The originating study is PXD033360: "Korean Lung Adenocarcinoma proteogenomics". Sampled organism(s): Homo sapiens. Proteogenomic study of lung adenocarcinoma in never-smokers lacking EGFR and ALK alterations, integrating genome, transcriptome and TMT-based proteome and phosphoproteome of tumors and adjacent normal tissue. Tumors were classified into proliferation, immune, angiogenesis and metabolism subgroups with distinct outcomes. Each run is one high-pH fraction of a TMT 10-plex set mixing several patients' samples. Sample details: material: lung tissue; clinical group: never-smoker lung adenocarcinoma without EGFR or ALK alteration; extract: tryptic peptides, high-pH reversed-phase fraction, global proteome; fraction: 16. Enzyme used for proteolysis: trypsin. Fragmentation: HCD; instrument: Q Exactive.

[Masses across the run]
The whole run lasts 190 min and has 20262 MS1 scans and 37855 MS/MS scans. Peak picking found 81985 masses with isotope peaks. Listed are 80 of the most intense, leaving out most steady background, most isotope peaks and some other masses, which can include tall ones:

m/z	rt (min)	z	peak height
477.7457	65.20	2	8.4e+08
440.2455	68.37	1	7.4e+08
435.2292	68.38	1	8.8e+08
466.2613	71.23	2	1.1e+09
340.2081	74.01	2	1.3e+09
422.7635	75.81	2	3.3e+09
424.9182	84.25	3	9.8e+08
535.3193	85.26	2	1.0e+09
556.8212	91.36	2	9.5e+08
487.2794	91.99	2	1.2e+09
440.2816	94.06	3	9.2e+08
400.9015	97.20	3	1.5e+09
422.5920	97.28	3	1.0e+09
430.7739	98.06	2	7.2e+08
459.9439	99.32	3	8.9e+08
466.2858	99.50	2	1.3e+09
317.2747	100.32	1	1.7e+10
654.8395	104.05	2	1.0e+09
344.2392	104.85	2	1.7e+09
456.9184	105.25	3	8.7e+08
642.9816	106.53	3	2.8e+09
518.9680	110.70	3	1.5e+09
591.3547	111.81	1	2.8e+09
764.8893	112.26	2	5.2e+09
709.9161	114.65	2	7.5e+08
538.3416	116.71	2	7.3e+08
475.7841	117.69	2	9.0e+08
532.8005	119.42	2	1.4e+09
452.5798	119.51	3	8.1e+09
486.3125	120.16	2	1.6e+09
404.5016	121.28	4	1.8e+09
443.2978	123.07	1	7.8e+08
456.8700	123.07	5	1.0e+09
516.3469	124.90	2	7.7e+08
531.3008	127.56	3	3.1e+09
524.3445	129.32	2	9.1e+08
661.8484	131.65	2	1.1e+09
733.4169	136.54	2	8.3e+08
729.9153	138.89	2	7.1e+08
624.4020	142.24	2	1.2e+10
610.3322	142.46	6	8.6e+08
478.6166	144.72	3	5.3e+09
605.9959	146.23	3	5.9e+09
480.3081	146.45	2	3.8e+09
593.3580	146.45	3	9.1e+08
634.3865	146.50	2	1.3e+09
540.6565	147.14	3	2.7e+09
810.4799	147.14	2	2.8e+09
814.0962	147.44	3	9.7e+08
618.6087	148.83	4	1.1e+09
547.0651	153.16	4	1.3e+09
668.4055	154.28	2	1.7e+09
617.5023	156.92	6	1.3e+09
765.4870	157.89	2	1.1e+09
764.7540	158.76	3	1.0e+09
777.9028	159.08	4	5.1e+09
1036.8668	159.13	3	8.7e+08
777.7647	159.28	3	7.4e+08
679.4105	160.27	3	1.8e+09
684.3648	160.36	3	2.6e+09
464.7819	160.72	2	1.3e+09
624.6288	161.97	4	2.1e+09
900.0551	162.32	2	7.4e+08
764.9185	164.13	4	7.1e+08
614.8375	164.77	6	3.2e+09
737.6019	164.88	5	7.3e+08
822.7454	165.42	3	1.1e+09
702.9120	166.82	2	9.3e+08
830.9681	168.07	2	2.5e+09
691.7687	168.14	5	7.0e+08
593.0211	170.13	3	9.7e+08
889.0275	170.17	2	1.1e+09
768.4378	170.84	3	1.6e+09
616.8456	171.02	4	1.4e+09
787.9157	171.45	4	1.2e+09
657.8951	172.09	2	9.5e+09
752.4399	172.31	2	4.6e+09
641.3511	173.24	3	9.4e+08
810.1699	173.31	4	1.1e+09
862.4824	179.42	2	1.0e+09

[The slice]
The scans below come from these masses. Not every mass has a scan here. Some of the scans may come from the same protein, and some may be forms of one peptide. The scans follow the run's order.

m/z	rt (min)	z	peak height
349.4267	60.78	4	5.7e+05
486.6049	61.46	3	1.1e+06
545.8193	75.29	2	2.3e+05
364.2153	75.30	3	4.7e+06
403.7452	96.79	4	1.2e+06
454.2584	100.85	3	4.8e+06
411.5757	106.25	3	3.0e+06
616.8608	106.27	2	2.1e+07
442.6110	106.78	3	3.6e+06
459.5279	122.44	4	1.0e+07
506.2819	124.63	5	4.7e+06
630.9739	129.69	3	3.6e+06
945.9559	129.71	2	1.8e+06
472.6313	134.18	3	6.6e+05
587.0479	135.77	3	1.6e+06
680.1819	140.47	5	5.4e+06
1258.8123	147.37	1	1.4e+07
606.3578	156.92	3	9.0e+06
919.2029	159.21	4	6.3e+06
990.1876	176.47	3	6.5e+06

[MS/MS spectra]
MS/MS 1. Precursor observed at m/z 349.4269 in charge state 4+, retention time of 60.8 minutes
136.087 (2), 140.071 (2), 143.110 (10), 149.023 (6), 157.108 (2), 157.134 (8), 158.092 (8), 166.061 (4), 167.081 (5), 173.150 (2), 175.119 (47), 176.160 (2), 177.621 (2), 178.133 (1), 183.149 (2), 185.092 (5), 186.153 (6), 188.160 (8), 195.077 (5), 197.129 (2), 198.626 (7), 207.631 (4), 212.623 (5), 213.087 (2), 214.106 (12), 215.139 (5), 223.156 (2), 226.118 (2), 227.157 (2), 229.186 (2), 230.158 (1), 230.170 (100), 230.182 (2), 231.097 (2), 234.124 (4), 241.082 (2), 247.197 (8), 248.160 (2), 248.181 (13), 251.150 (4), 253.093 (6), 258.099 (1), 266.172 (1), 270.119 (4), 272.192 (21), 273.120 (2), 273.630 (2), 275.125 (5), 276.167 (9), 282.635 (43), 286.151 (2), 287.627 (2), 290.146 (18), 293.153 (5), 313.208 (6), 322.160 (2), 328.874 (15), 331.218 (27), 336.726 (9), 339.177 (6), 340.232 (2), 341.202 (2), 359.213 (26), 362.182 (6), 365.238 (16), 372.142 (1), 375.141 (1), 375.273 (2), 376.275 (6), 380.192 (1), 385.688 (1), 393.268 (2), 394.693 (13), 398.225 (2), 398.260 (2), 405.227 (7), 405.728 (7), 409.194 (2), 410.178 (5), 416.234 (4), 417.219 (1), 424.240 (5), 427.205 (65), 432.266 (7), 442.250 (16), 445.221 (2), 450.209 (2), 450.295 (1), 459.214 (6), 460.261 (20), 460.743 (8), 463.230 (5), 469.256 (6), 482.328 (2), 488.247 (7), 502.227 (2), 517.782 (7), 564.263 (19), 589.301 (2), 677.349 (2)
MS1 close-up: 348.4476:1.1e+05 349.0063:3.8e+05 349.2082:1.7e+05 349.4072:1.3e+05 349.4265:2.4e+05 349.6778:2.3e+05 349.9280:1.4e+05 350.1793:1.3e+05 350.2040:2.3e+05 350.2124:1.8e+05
Peak labels: 157.108 is y1-H2O+, 158.092 is y1-NH3+, 175.119 is y1+, 213.087 is internal TE-H2O, 214.106 is y3++, 223.156 is internal LH-CO, 230.170 is intact tag, 231.097 is internal TE, 251.150 is internal LH, 253.093 is internal HD, 273.120 is y2-NH3+, 273.630 is y4-H2O++, 275.125 is internal HH, 282.635 is y4++, 290.146 is y2+, 331.218 is a1+, 339.177 is y5++, 359.213 is b1+, 362.182 is internal ELH-H2O, 380.192 is internal ELH, 394.693 is y6-H2O++, 409.194 is y3-H2O+, 410.178 is y3-NH3+, 427.205 is y3+, 432.266 is a2+, 442.250 is b2-H2O+, 459.214 is y7-H2O++, 460.261 is b2+, 564.263 is y4+, 589.301 is b3+, 677.349 is y5+
Hits: {"(+229.16)-ETEELHHDR": "99%"}

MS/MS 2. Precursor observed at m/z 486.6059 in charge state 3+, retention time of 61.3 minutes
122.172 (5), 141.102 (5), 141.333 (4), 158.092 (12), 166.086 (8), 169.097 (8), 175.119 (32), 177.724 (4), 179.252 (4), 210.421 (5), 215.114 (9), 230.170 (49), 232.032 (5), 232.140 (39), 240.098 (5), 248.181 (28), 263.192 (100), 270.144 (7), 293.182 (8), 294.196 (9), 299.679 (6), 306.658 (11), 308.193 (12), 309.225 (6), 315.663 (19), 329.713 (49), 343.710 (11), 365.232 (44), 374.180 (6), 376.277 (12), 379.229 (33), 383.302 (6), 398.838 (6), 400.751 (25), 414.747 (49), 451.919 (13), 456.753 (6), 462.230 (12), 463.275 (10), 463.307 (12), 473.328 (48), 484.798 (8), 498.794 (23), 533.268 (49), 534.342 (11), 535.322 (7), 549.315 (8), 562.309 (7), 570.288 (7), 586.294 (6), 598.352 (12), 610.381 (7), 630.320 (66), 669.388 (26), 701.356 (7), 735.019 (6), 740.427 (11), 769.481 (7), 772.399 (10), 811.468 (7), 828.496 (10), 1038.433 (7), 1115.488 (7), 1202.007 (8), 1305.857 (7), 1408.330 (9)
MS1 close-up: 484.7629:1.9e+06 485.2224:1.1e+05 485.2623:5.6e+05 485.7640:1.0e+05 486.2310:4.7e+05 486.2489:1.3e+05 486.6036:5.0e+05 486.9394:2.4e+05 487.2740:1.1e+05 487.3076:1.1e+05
Peak labels: 141.102 is internal AP-CO, 158.092 is y1-NH3+, 169.097 is internal AP, 175.119 is y1+, 215.114 is y2-NH3+, 230.170 is intact tag, 232.140 is y2+, 270.144 is internal PAT, 299.679 is b3-NH3++, 306.658 is y6-H2O++, 308.193 is b3++, 315.663 is y6++, 343.710 is b4++, 379.229 is b5++, 414.747 is b6++, 462.230 is y4+, 463.275 is b7++, 498.794 is b8++, 533.268 is y5+, 549.315 is b9++, 598.352 is b3-NH3+, 630.320 is y6+, 669.388 is b4-NH3+, 701.356 is y7+, 740.427 is b5-NH3+, 772.399 is y8+, 811.468 is b6-NH3+, 828.496 is b6+
Hits: {"(+229.16)-RTQAAAPATEGR": "99%"}

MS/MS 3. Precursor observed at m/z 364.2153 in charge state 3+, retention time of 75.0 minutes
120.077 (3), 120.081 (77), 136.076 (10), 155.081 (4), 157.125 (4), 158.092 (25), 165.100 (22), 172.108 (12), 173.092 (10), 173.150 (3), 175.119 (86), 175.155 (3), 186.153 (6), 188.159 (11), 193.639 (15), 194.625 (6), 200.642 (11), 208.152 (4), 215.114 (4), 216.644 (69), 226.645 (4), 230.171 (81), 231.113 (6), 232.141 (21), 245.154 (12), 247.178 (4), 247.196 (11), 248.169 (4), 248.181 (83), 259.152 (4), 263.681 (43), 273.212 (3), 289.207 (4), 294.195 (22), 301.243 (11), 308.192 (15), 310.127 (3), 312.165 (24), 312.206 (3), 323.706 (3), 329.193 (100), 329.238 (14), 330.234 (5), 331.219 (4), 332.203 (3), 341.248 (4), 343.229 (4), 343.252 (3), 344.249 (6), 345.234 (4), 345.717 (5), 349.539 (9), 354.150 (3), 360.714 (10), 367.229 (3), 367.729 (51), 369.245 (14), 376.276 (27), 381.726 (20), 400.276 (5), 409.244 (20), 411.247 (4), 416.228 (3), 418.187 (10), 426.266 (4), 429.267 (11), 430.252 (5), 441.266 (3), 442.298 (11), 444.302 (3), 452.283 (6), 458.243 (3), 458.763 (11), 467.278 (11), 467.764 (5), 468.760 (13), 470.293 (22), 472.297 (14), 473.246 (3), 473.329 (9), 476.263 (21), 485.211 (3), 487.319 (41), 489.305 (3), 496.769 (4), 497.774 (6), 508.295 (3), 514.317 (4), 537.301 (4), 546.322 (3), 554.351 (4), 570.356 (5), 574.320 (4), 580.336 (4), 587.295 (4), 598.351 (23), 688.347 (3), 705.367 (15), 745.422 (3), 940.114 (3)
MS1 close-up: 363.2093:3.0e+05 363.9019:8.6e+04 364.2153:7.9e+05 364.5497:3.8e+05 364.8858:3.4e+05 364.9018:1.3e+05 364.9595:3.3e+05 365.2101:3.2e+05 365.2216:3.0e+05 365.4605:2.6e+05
Peak labels: 120.081 is imm F, 155.081 is internal PG, 158.092 is y1-NH3+, 165.100 is y3++, 175.119 is y1+, 193.639 is b1++, 215.114 is y2-NH3+, 230.171 is intact tag, 232.141 is y2+, 308.192 is b3++, 312.165 is y3-NH3+, 329.193 is y3+, 381.726 is b4++, 430.252 is b5++, 458.763 is b6++, 470.293 is b2-NH3+, 476.263 is y4+, 487.319 is b2+, 587.295 is y5-NH3+, 598.351 is b3-NH3+, 688.347 is y6-NH3+, 705.367 is y6+, 745.422 is b4-NH3+
Hits: {"(+229.16)-RTQFPGR": "99%"}

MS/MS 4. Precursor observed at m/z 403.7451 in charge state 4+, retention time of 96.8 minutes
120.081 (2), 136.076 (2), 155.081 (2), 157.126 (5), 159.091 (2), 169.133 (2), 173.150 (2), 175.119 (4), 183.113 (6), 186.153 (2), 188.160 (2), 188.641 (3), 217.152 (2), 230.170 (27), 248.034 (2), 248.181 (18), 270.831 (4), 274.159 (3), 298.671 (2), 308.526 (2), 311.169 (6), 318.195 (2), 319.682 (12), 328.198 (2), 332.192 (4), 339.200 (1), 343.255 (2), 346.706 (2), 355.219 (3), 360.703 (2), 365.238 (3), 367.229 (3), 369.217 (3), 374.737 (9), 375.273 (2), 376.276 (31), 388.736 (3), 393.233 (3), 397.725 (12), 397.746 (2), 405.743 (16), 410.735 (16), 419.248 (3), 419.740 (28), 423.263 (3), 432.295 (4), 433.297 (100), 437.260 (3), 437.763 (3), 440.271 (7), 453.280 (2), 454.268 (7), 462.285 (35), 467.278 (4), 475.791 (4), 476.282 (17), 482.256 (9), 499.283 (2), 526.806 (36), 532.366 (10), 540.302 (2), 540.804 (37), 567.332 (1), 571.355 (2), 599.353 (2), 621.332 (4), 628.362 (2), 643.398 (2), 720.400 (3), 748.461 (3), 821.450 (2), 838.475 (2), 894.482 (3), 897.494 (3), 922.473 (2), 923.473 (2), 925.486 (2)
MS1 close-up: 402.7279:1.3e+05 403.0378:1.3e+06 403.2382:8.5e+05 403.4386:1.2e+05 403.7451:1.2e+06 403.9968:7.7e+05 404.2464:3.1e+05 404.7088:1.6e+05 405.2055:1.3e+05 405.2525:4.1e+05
Peak labels: 188.641 is y1++, 217.152 is y2++, 230.170 is intact tag, 311.169 is b3-NH3++, 319.682 is b3++, 360.703 is b4-NH3++, 367.229 is b1+, 369.217 is b4++, 376.276 is y1+, 410.735 is b5-H2O++, 419.740 is b5++, 433.297 is y2+, 467.278 is b6-H2O++, 476.282 is b6++, 482.256 is b2+, 532.366 is y3+, 540.804 is b7++, 621.332 is b3-NH3+, 643.398 is y4-H2O+, 720.400 is b4-NH3+, 821.450 is b5-NH3+, 838.475 is b5+
Hits: {"(+229.16)-HDRVTLEVGK(+229.16)": "99%"}

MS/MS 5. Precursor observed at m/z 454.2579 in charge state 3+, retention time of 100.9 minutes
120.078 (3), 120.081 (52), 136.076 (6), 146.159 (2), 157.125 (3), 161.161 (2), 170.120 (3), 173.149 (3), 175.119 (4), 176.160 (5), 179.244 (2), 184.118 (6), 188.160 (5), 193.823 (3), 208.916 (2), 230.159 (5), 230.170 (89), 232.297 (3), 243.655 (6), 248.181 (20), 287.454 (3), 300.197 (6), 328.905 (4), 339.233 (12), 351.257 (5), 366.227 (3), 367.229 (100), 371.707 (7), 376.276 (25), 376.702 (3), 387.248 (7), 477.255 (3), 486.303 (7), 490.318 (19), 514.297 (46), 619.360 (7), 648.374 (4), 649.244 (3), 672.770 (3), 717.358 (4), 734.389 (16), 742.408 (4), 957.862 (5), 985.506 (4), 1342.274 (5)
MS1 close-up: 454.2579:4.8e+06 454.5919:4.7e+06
Peak labels: 120.081 is imm F, 184.118 is b1++, 230.170 is intact tag, 339.233 is a1+, 367.229 is b1+, 371.707 is b4++, 376.276 is y1+, 486.303 is a2+, 490.318 is y2+, 514.297 is b2+, 619.360 is y3+, 717.358 is y4-NH3+, 734.389 is y4+, 742.408 is b4+
Hits: {"(+229.16)-HFIDENK(+229.16)": "99%"}

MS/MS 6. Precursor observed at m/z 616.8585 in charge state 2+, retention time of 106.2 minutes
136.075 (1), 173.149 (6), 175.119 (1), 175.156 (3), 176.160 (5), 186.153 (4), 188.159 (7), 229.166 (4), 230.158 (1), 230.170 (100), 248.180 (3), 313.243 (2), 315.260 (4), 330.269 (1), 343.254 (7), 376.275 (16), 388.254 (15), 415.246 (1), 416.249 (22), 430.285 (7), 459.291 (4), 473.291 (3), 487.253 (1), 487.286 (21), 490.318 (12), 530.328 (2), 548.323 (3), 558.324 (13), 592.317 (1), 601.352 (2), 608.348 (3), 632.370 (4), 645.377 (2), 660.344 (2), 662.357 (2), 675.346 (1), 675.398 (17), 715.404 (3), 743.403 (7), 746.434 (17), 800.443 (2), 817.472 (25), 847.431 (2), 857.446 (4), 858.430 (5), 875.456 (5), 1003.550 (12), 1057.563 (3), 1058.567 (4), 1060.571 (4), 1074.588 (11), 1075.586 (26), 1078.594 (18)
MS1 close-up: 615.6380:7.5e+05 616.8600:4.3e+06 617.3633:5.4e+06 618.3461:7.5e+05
Peak labels: 230.170 is intact tag, 376.275 is y1+, 388.254 is a1+, 416.249 is b1+, 459.291 is a2+, 473.291 is y2-NH3+, 487.286 is b2+, 490.318 is y2+, 530.328 is a3+, 558.324 is b3+, 601.352 is y3-NH3+, 608.348 is prec-NH3++, 675.398 is y4+, 715.404 is a5+, 743.403 is b5+, 746.434 is y5+, 800.443 is y6-NH3+, 817.472 is y6+, 857.446 is b6+
Hits: {"(+229.16)-WAAGQNK(+229.16)": "98%"}

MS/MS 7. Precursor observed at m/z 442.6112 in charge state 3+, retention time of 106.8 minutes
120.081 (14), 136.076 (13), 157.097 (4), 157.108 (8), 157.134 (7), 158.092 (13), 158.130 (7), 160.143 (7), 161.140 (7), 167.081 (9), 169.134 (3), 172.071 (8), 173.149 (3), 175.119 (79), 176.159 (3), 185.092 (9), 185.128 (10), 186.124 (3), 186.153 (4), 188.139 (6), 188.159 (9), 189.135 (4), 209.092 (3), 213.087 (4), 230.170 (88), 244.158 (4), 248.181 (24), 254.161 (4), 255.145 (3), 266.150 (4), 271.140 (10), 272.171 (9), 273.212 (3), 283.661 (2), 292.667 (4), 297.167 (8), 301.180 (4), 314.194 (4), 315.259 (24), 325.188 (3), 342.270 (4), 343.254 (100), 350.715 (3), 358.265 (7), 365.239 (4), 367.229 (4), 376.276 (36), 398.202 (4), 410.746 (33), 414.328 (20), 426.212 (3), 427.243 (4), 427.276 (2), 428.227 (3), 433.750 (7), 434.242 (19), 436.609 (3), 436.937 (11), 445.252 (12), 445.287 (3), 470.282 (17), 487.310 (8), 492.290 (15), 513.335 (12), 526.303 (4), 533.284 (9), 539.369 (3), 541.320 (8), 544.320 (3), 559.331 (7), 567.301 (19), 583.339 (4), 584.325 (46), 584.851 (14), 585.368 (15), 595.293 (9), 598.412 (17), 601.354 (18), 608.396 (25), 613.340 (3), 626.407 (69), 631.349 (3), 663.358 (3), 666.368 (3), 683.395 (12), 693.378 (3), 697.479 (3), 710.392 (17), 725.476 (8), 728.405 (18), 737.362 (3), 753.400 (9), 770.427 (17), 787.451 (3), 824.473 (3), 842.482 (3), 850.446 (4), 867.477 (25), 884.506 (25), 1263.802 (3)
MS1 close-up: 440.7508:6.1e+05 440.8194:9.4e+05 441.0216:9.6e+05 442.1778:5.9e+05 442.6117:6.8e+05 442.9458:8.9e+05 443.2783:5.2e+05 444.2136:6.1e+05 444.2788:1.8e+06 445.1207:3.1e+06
Peak labels: 157.097 is internal GV, 157.108 is y1-H2O+, 158.092 is y1-NH3+, 167.081 is internal PS-H2O, 172.071 is internal NG, 175.119 is y1+, 185.092 is internal PS, 230.170 is intact tag, 244.158 is y4++, 271.140 is internal VNG, 292.667 is y5-NH3++, 301.180 is y5++, 314.194 is y2-NH3+, 315.259 is a1+, 343.254 is b1+, 350.715 is y6++, 398.202 is internal PSVN, 414.328 is a2+, 427.243 is internal NGVR, 433.750 is y8-H2O++, 434.242 is y8-NH3++, 436.609 is prec-H2O+++, 436.937 is prec-NH3+++, 470.282 is y4-NH3+, 487.310 is y4+, 492.290 is y9++, 539.369 is b3+, 584.325 is y5-NH3+, 598.412 is a4+, 601.354 is y5+, 608.396 is b4-H2O+, 626.407 is b4+, 683.395 is y6-NH3+, 697.479 is a5+, 725.476 is b5+, 770.427 is y7-NH3+, 787.451 is y7+, 867.477 is y8-NH3+, 884.506 is y8+
Hits: {"(+229.16)-LVPSVNGVRR": "99%"}

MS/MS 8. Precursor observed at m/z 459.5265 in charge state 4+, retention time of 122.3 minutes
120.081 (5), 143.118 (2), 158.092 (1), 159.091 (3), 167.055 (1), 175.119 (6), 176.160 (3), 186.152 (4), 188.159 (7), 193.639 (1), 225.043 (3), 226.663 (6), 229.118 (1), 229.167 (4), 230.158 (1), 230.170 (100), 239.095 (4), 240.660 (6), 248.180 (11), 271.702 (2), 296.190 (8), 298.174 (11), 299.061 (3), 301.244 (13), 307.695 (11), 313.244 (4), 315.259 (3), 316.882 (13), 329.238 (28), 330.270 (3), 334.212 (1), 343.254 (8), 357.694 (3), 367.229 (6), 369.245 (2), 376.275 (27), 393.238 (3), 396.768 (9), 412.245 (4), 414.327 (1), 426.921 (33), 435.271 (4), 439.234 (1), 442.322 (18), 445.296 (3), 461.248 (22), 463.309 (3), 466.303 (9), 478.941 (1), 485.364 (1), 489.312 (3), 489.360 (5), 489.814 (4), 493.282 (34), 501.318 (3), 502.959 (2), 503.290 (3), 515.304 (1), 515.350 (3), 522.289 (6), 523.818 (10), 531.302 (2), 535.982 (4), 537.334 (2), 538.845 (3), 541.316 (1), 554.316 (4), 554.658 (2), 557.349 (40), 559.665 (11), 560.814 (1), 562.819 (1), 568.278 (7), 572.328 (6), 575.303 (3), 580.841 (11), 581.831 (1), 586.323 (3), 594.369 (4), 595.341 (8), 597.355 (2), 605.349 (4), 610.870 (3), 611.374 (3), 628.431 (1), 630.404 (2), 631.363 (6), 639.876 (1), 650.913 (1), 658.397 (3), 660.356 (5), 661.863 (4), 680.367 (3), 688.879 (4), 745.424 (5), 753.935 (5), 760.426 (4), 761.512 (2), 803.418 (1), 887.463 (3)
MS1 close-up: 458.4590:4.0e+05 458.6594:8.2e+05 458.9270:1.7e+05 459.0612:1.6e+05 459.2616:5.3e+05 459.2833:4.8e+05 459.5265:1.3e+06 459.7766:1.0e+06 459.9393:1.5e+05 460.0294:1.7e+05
Peak labels: 120.081 is imm F, 230.170 is intact tag, 301.244 is a1+, 316.882 is y5+++, 329.238 is b1+, 376.275 is y1+, 393.238 is y7+++, 396.768 is y4++, 414.327 is a2+, 426.921 is y8+++, 442.322 is b2+, 466.303 is y5-NH3++, 502.959 is y10+++, 515.350 is y2-NH3+, 522.289 is b7++, 523.818 is y6-NH3++, 557.349 is b3+, 580.841 is y7-NH3++, 628.431 is y3-NH3+, 630.404 is a4+, 631.363 is y8-NH3++, 639.876 is y8++, 658.397 is b4+, 688.879 is y9-NH3++, 745.424 is y10-NH3++, 753.935 is y10++, 887.463 is b6+
Hits: {"(+229.16)-VLDTNDRFLRK(+229.16)": "95%"}

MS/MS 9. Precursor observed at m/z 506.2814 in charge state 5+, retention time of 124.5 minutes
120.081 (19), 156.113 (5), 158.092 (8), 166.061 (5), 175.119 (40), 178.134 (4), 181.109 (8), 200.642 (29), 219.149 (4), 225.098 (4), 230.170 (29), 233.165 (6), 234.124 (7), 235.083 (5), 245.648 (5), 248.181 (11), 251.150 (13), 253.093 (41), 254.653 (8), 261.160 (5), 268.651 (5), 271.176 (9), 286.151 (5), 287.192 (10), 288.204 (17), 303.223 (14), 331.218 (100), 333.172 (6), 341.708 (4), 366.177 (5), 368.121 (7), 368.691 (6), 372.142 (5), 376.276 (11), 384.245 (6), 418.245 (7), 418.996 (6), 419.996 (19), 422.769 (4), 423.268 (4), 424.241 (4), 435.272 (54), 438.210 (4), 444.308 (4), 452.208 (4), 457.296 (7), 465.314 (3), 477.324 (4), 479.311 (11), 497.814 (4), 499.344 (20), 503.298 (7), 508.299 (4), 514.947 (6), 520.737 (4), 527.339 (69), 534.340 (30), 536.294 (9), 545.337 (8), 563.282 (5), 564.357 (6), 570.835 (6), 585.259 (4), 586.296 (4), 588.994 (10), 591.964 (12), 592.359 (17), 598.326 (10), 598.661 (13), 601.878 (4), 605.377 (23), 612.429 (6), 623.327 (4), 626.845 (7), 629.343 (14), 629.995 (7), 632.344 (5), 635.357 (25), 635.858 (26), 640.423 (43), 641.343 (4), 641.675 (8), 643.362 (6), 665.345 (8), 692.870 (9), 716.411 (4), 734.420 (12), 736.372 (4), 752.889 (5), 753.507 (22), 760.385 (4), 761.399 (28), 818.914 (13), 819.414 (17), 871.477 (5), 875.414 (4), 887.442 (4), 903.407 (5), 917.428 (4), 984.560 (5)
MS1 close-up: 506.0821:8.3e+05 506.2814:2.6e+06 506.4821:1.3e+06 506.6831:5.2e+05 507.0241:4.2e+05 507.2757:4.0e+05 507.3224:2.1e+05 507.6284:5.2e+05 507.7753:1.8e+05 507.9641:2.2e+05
Peak labels: 120.081 is imm F, 158.092 is y1-NH3+, 175.119 is y1+, 225.098 is internal HD-CO, 230.170 is intact tag, 233.165 is internal FL-CO, 251.150 is internal LH, 253.093 is internal HD, 261.160 is internal FL, 271.176 is y2-NH3+, 286.151 is internal ER, 288.204 is y2+, 303.223 is a1+, 331.218 is b1+, 366.177 is internal LHD, 368.121 is internal DHD, 418.245 is y3-NH3+, 435.272 is y3+, 499.344 is a3+, 503.298 is b7++, 514.947 is b11+++, 527.339 is b3+, 534.340 is y4+, 536.294 is internal ERLH, 570.835 is y9++, 591.964 is y14+++, 598.326 is b13+++, 598.661 is b13+++ isotope, 605.377 is y5+, 612.429 is a4+, 626.845 is y10-NH3++, 629.343 is b9++, 635.357 is y10++, 635.858 is y10++ isotope, 640.423 is b4+, 641.343 is b14+++, 641.675 is b14+++ isotope, 692.870 is y11++, 716.411 is y6-H2O+, 734.420 is y6+, 752.889 is y12-NH3++, 753.507 is b5+, 761.399 is y12++, 818.914 is y13++, 819.414 is y13++ isotope, 871.477 is y7+, 887.442 is y14++, 984.560 is y8+
Hits: {"(+229.16)-TPVLLHDHDERLHEAVFLR at M+1": "99%"}

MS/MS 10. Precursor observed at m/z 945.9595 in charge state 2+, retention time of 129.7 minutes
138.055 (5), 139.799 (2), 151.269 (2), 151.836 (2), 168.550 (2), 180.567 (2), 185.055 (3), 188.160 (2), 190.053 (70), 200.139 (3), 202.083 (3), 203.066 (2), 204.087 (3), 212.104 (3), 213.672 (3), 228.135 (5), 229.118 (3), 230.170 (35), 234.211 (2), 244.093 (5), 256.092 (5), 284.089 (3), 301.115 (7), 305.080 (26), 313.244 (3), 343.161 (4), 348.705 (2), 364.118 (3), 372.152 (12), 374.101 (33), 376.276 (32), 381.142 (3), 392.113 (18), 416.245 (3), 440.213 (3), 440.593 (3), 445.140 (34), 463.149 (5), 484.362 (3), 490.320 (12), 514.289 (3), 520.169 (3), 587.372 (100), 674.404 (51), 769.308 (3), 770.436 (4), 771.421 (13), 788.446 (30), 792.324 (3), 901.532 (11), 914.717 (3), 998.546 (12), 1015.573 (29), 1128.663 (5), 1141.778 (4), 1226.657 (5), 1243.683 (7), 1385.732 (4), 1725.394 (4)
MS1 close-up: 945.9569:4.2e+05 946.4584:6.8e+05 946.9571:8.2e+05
Peak labels: 185.055 is internal DS-H2O, 190.053 is b1+, 200.139 is internal IN-CO, 202.083 is internal NS, 203.066 is internal DS, 212.104 is internal PN, 228.135 is internal IN, 229.118 is internal DI, 230.170 is intact tag, 244.093 is internal QD, 301.115 is internal GQD, 305.080 is b2+, 343.161 is internal DIN, 364.118 is a3+, 372.152 is internal AGQD, 374.101 is b3-H2O+, 376.276 is y1+, 392.113 is b3+, 445.140 is b4-H2O+, 463.149 is b4+, 490.320 is y2+, 520.169 is b5+, 587.372 is y3+, 674.404 is y4+, 770.436 is y5-H2O+, 771.421 is y5-NH3+, 788.446 is y5+, 901.532 is y6+, 998.546 is y7-NH3+, 1015.573 is y7+, 1128.663 is y8+, 1226.657 is y9-NH3+, 1243.683 is y9+
Hits: {"(+42.01)-M(+15.99)DSAGQDINLNSPNK(+229.16)": "99%"}

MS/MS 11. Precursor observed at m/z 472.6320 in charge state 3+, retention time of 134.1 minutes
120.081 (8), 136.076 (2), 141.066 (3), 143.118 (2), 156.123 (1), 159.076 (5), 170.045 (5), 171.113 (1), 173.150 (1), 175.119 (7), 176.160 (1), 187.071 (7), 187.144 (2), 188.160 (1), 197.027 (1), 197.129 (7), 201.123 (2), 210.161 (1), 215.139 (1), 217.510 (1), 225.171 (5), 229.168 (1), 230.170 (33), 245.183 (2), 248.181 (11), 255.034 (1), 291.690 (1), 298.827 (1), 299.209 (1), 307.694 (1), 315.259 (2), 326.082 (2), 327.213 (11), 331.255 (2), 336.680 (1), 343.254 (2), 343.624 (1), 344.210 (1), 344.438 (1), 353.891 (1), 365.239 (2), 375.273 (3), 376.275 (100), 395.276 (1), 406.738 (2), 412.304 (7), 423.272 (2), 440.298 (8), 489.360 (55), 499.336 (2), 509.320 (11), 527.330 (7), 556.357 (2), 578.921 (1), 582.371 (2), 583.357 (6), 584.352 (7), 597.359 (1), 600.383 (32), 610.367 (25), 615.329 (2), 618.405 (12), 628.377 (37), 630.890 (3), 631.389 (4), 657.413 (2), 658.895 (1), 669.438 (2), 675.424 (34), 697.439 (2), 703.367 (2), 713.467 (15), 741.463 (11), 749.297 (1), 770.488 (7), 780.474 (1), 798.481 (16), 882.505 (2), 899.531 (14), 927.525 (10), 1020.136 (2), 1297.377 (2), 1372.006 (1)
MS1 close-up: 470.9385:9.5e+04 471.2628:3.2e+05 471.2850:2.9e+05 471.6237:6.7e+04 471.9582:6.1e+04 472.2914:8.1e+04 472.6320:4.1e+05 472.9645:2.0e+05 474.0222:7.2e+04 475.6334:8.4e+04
Peak labels: 143.118 is internal LG-CO, 159.076 is internal GE-CO, 171.113 is internal LG, 187.071 is internal GE, 187.144 is internal TL-CO, 197.129 is internal TL-H2O, 201.123 is internal LS, 215.139 is internal TL, 230.170 is intact tag, 245.183 is y2++, 327.213 is b3+, 376.275 is y1+, 412.304 is a4+, 423.272 is b4-NH3+, 440.298 is b4+, 489.360 is y2+, 499.336 is a5+, 509.320 is b5-H2O+, 527.330 is b5+, 600.383 is a6+, 610.367 is b6-H2O+, 618.405 is y3+, 628.377 is b6+, 657.413 is y4-H2O+, 675.424 is y4+, 713.467 is a7+, 741.463 is b7+, 770.488 is a8+, 780.474 is b8-H2O+, 798.481 is b8+, 899.531 is a9+, 927.525 is b9+
Hits: {"RLGLSTLGELK(+229.16)": "99%"}

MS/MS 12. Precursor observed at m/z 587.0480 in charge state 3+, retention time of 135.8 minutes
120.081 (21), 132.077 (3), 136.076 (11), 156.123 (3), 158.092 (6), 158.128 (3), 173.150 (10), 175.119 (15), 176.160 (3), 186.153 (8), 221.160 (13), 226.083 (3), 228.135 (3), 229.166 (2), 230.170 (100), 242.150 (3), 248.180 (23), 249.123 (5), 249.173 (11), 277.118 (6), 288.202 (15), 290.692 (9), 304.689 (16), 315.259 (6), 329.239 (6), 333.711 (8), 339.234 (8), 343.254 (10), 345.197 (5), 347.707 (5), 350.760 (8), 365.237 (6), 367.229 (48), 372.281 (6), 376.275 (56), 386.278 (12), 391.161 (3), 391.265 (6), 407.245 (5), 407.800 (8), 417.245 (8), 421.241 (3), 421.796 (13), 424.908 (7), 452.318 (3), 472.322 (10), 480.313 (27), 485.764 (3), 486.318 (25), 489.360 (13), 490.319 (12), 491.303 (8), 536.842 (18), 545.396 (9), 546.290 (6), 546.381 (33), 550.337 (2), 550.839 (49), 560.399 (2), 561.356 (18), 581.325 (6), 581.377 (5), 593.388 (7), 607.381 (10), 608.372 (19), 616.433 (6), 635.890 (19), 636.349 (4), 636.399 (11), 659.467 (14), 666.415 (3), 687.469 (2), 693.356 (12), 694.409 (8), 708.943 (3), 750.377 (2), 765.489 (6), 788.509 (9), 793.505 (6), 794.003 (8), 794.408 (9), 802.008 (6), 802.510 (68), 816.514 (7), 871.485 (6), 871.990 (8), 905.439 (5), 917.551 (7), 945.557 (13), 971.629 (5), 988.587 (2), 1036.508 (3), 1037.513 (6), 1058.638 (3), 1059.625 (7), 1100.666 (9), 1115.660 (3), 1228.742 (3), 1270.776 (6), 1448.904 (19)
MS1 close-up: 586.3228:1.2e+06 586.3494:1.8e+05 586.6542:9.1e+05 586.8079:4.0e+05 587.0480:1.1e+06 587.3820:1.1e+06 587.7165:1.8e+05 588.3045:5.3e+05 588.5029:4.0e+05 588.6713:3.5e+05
Peak labels: 230.170 is intact tag, 315.259 is a1+, 343.254 is b1+, 350.760 is b2++, 376.275 is y1+, 386.278 is b3++, 421.796 is b4++, 486.318 is b5++, 489.360 is y2+, 546.381 is y3+, 550.839 is b6++, 581.377 is prec-NH3+++, 607.381 is b7++, 635.890 is b8++, 659.467 is y4+, 708.943 is y9++, 788.509 is y5+, 917.551 is y6+, 971.629 is b5+, 988.587 is y7+, 1059.625 is y8+, 1100.666 is b6+, 1270.776 is b8+
Hits: {"(+229.16)-LK(+229.16)AAEEIGIK(+229.16)": "99%"}

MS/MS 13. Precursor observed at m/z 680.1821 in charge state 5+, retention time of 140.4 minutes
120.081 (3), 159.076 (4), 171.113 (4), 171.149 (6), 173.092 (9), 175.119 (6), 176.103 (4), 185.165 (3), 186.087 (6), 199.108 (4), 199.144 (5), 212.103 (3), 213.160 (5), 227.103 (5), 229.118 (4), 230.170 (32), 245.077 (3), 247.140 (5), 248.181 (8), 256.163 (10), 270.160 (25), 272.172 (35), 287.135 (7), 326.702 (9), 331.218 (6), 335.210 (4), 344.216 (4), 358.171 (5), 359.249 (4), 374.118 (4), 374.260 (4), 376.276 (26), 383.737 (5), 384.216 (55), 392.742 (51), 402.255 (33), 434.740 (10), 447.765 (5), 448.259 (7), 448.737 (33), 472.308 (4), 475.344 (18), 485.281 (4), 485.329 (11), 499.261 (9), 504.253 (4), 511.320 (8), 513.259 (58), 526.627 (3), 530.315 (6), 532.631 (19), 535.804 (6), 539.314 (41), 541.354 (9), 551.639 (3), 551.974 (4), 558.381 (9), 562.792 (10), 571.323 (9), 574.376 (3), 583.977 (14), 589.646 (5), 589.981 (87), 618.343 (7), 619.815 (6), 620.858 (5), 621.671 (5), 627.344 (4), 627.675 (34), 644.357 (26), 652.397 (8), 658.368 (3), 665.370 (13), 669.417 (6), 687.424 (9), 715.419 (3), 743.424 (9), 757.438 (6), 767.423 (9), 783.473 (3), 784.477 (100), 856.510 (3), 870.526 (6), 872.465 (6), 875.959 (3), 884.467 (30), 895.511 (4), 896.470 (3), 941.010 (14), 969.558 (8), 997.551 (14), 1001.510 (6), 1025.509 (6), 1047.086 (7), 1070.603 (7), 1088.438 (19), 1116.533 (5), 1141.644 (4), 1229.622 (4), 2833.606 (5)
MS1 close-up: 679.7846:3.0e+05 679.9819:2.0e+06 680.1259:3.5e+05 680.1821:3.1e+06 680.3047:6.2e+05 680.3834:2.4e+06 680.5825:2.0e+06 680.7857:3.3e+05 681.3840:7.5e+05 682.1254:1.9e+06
Peak labels: 159.076 is internal TG, 171.113 is internal VA, 171.149 is internal VV-CO, 173.092 is internal AT, 185.165 is internal LV-CO, 186.087 is internal GQ, 199.108 is internal PE-CO, 199.144 is internal VV, 213.160 is internal LV, 227.103 is internal PE, 229.118 is internal LD, 230.170 is intact tag, 245.077 is internal DE, 270.160 is b3++, 287.135 is internal TGQ, 326.702 is b4++, 331.218 is b1+, 358.171 is internal ATGQ, 359.249 is y1-NH3+, 374.118 is internal DEE, 374.260 is a2+, 376.276 is y1+, 384.216 is b5++, 402.255 is b2+, 448.737 is b6++, 472.308 is internal NK(+229.16), 475.344 is y2+, 504.253 is b7-H2O++, 511.320 is a3+, 513.259 is b7++, 530.315 is internal K(+229.16)GD, 532.631 is b10+++, 539.314 is b3+, 551.639 is b11+++, 551.974 is b11+++ isotope, 558.381 is y3-CH4SO+, 562.792 is b8++, 589.981 is b12+++, 619.815 is b9++, 627.675 is b13+++, 644.357 is internal NK(+229.16)GD, 652.397 is b4+, 665.370 is b14+++, 687.424 is y4-CH4SO+, 767.423 is b5+, 784.477 is y5-CH4SO+, 875.959 is b12-NH3++, 884.467 is b12++, 896.470 is b6+, 941.010 is b13++, 969.558 is y7-CH4SO+, 997.551 is b14++, 1025.509 is b7+, 1047.086 is b15++, 1070.603 is y8-CH4SO+, 1141.644 is y9-CH4SO+
Hits: {"(+229.16)-TAHLDEEVNK(+229.16)GDILVVATGQPEM(+15.99)VK(+229.16)": "99%"}

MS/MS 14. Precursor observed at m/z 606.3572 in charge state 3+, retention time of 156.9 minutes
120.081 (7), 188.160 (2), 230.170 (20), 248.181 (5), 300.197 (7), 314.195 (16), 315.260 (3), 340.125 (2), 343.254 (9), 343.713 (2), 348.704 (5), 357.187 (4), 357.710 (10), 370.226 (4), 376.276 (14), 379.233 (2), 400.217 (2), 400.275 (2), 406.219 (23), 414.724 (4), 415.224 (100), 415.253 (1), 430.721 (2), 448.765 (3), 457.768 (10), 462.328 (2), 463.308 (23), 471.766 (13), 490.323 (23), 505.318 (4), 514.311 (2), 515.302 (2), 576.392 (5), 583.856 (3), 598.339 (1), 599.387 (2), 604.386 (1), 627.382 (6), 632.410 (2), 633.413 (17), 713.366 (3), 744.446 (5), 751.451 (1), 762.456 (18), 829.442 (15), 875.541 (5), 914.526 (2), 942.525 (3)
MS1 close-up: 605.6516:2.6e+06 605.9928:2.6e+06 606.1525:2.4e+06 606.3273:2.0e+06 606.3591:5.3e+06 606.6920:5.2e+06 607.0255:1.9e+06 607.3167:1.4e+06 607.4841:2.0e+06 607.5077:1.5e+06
Peak labels: 120.081 is imm F, 230.170 is intact tag, 314.195 is b3++, 315.260 is a1+, 340.125 is internal HSD, 343.254 is b1+, 348.704 is b4-H2O++, 357.710 is b4++, 376.276 is y1+, 406.219 is b5-H2O++, 415.224 is b5++, 462.328 is a2+, 463.308 is y2+, 471.766 is b6++, 490.323 is b2+, 576.392 is y3+, 599.387 is a3+, 627.382 is b3+, 633.413 is y4+, 744.446 is y5-H2O+, 762.456 is y5+, 829.442 is b5+, 875.541 is y6+, 914.526 is a6+, 942.525 is b6+
Hits: {"(+229.16)-LFHSDLIEGLSK(+229.16)": "99%"}

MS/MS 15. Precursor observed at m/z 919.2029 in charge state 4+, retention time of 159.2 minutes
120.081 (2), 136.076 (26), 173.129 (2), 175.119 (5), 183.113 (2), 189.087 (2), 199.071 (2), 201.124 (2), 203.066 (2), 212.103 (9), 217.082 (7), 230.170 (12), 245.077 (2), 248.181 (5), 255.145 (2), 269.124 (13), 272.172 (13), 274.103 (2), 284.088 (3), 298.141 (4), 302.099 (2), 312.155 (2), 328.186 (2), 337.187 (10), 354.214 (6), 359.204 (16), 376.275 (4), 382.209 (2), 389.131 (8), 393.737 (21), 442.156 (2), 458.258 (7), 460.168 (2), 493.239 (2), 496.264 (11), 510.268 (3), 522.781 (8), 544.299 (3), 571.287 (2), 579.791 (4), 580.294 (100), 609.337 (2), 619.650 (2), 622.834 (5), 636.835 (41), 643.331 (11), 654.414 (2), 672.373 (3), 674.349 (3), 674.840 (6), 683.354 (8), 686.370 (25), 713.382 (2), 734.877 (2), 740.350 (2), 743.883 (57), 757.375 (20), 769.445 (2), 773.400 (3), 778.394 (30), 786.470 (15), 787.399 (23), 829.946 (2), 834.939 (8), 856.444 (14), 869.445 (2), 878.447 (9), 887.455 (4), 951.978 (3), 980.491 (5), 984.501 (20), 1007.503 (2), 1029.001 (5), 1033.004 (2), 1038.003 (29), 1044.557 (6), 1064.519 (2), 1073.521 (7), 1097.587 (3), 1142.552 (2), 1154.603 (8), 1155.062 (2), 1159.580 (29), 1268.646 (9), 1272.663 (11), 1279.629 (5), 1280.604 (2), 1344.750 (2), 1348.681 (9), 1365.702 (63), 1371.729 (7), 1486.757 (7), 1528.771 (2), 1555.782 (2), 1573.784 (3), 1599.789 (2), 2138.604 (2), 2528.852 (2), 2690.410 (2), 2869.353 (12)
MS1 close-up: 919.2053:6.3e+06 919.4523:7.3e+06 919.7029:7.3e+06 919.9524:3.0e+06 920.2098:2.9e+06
Peak labels: 120.081 is imm F, 136.076 is imm Y, 173.129 is internal SL-CO, 175.119 is y1+, 183.113 is internal SL-H2O, 189.087 is internal SE-CO, 199.071 is internal SE-H2O, 201.124 is internal SL, 203.066 is internal DS, 212.103 is internal PN, 217.082 is internal SE, 230.170 is intact tag, 245.077 is internal DE, 255.145 is y2-NH3+, 269.124 is internal PNG, 272.172 is y2+, 274.103 is internal SEG, 284.088 is internal EGD-H2O, 302.099 is internal EGD, 328.186 is internal DLV, 359.204 is y3+, 382.209 is internal PNGL, 389.131 is internal SEGD, 393.737 is b5++, 458.258 is b6++, 496.264 is y4+, 510.268 is internal PNGLQ, 522.781 is b7++, 571.287 is b8-H2O++, 580.294 is b8++, 609.337 is internal PNGLQV, 636.835 is b9++, 643.331 is y5+, 654.414 is b4-NH3+, 674.349 is y12-H2O++, 674.840 is y12-NH3++, 683.354 is y12++, 686.370 is b10++, 734.877 is b11-H2O++, 740.350 is y6-NH3+, 743.883 is b11++, 757.375 is y6+, 769.445 is b5-NH3+, 778.394 is b12-H2O++, 786.470 is b5+, 787.399 is b12++, 834.939 is b13-H2O++, 856.444 is y7+, 878.447 is b14-H2O++, 887.455 is b14++, 951.978 is b15++, 980.491 is b16++, 984.501 is y8+, 1029.001 is b17-H2O++, 1038.003 is b17++, 1044.557 is b7+, 1064.519 is b18-H2O++, 1073.521 is b18++, 1097.587 is y9+, 1142.552 is b8-NH3+, 1154.603 is y10+, 1155.062 is b19++, 1159.580 is b8+, 1268.646 is y11+, 1272.663 is b9+, 1280.604 is b22-NH3++, 1348.681 is y12-NH3+, 1365.702 is y12+, 1371.729 is b10+, 1486.757 is b11+, 1528.771 is y13+, 1555.782 is b12-H2O+, 1573.784 is b12+, 1599.789 is y14+
Hits: {"(+229.16)-RATLDEEDLVDSLSEGDAYPNGLQVNFHSPR": "99%"}

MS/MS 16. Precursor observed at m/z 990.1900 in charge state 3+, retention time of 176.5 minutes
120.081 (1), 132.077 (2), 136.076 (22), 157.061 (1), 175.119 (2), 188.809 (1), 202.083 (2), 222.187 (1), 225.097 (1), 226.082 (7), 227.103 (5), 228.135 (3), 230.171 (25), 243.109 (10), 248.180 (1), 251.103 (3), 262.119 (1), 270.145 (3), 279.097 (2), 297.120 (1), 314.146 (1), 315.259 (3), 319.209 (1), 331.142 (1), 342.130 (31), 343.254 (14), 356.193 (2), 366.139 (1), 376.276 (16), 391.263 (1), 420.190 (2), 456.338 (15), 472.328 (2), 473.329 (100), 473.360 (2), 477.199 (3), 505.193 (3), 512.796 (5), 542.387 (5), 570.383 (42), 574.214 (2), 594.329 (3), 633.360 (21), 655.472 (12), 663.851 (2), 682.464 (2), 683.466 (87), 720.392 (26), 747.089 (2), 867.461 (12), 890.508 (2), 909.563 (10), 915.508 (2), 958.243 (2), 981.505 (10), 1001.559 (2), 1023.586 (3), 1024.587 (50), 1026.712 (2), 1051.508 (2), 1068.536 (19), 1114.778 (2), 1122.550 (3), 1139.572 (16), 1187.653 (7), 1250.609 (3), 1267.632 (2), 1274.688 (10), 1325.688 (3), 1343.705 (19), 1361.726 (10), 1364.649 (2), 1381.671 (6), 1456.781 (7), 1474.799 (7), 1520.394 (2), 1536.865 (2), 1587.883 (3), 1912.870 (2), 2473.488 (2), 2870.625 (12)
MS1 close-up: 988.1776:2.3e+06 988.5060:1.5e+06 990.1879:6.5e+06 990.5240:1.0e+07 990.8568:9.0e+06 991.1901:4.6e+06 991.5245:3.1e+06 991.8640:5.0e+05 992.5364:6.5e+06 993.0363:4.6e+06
Peak labels: 120.081 is imm F, 136.076 is imm Y, 202.083 is internal SN, 227.103 is internal PE, 228.135 is internal IN, 230.171 is intact tag, 243.109 is internal NQ, 251.103 is internal YS, 262.119 is internal NF, 279.097 is internal DY, 314.146 is internal NQA, 315.259 is a1+, 342.130 is internal PED, 343.254 is b1+, 356.193 is internal INQ, 376.276 is y1+, 420.190 is internal ASNF, 456.338 is b2+, 473.329 is y2+, 505.193 is internal PEDY, 542.387 is a3+, 570.383 is b3+, 633.360 is y3+, 655.472 is a4+, 683.466 is b4+, 720.392 is y4+, 867.461 is y5+, 909.563 is b6+, 981.505 is y6+, 1024.587 is b7+, 1051.508 is y7-NH3+, 1068.536 is y7+, 1122.550 is y8-NH3+, 1139.572 is y8+, 1187.653 is b8+, 1250.609 is y9-NH3+, 1267.632 is y9+, 1274.688 is b9+, 1343.705 is b10-H2O+, 1361.726 is b10+, 1364.649 is y10-NH3+, 1381.671 is y10+, 1456.781 is b11-H2O+, 1474.799 is b11+, 1587.883 is b12+
Hits: {"(+229.16)-LINLPEDYSSLINQASNFSC(+57.02)PK(+229.16)": "99%"}

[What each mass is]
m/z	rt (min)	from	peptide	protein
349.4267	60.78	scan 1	(+229.16)-ETEELHHDR	EDF1
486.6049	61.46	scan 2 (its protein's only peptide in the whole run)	(+229.16)-RTQAAAPATEGR	ARHGAP6 (rests on one peptide)
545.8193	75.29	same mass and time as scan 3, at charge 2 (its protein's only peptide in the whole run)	(+229.16)-RTQFPGR	TMUB1 (rests on one peptide)
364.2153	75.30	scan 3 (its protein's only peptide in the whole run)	(+229.16)-RTQFPGR	TMUB1 (rests on one peptide)
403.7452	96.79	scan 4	(+229.16)-HDRVTLEVGK(+229.16)	EDF1
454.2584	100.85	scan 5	(+229.16)-HFIDENK(+229.16)	UBR2
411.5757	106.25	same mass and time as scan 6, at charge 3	(+229.16)-WAAGQNK(+229.16)	EDF1
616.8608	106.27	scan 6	(+229.16)-WAAGQNK(+229.16)	EDF1
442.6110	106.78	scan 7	(+229.16)-LVPSVNGVRR	MTHFD1
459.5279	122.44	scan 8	(+229.16)-VLDTNDRFLRK(+229.16)	MTHFD1 (or a close relative)
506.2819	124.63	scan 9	(+229.16)-TPVLLHDHDERLHEAVFLR at M+1	ACY1
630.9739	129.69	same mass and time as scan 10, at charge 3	(+42.01)-M(+15.99)DSAGQDINLNSPNK(+229.16)	TPD52L2
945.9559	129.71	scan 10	(+42.01)-M(+15.99)DSAGQDINLNSPNK(+229.16)	TPD52L2
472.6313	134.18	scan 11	RLGLSTLGELK(+229.16)	TPD52L2
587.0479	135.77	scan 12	(+229.16)-LK(+229.16)AAEEIGIK(+229.16)	MTHFD1
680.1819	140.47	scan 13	(+229.16)-TAHLDEEVNK(+229.16)GDILVVATGQPEM(+15.99)VK(+229.16)	MTHFD1
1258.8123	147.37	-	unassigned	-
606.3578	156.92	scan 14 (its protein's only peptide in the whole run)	(+229.16)-LFHSDLIEGLSK(+229.16)	FA2H (rests on one peptide)
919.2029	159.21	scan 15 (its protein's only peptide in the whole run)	(+229.16)-RATLDEEDLVDSLSEGDAYPNGLQVNFHSPR	ECE1 (rests on one peptide)
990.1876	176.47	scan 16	(+229.16)-LINLPEDYSSLINQASNFSC(+57.02)PK(+229.16)	UBR2

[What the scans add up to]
- Scans 1, 4 and 6: 3 peptides of Endothelial differentiation-related factor 1 (EDF1, O60869). These scans cover residues 44-50 and 64-79 of its 148 residues.
- Scans 5 and 16: 2 peptides of E3 ubiquitin-protein ligase UBR2 (UBR2, Q8IWV8). These scans cover residues 1055-1061 and 1600-1621 of its 1755 residues.
- Scans 7, 8, 12 and 13: 4 peptides of C-1-tetrahydrofolate synthase, cytoplasmic (MTHFD1, P11586). These scans cover residues 57-66, 199-223, 479-488 and 533-543 of its 935 residues. 1 of the peptides could also come from a close relative.
- Scans 10 and 11: 2 peptides of Tumor protein D54 (TPD52L2, O43399). These scans cover residues 1-15 and 80-90 of its 206 residues.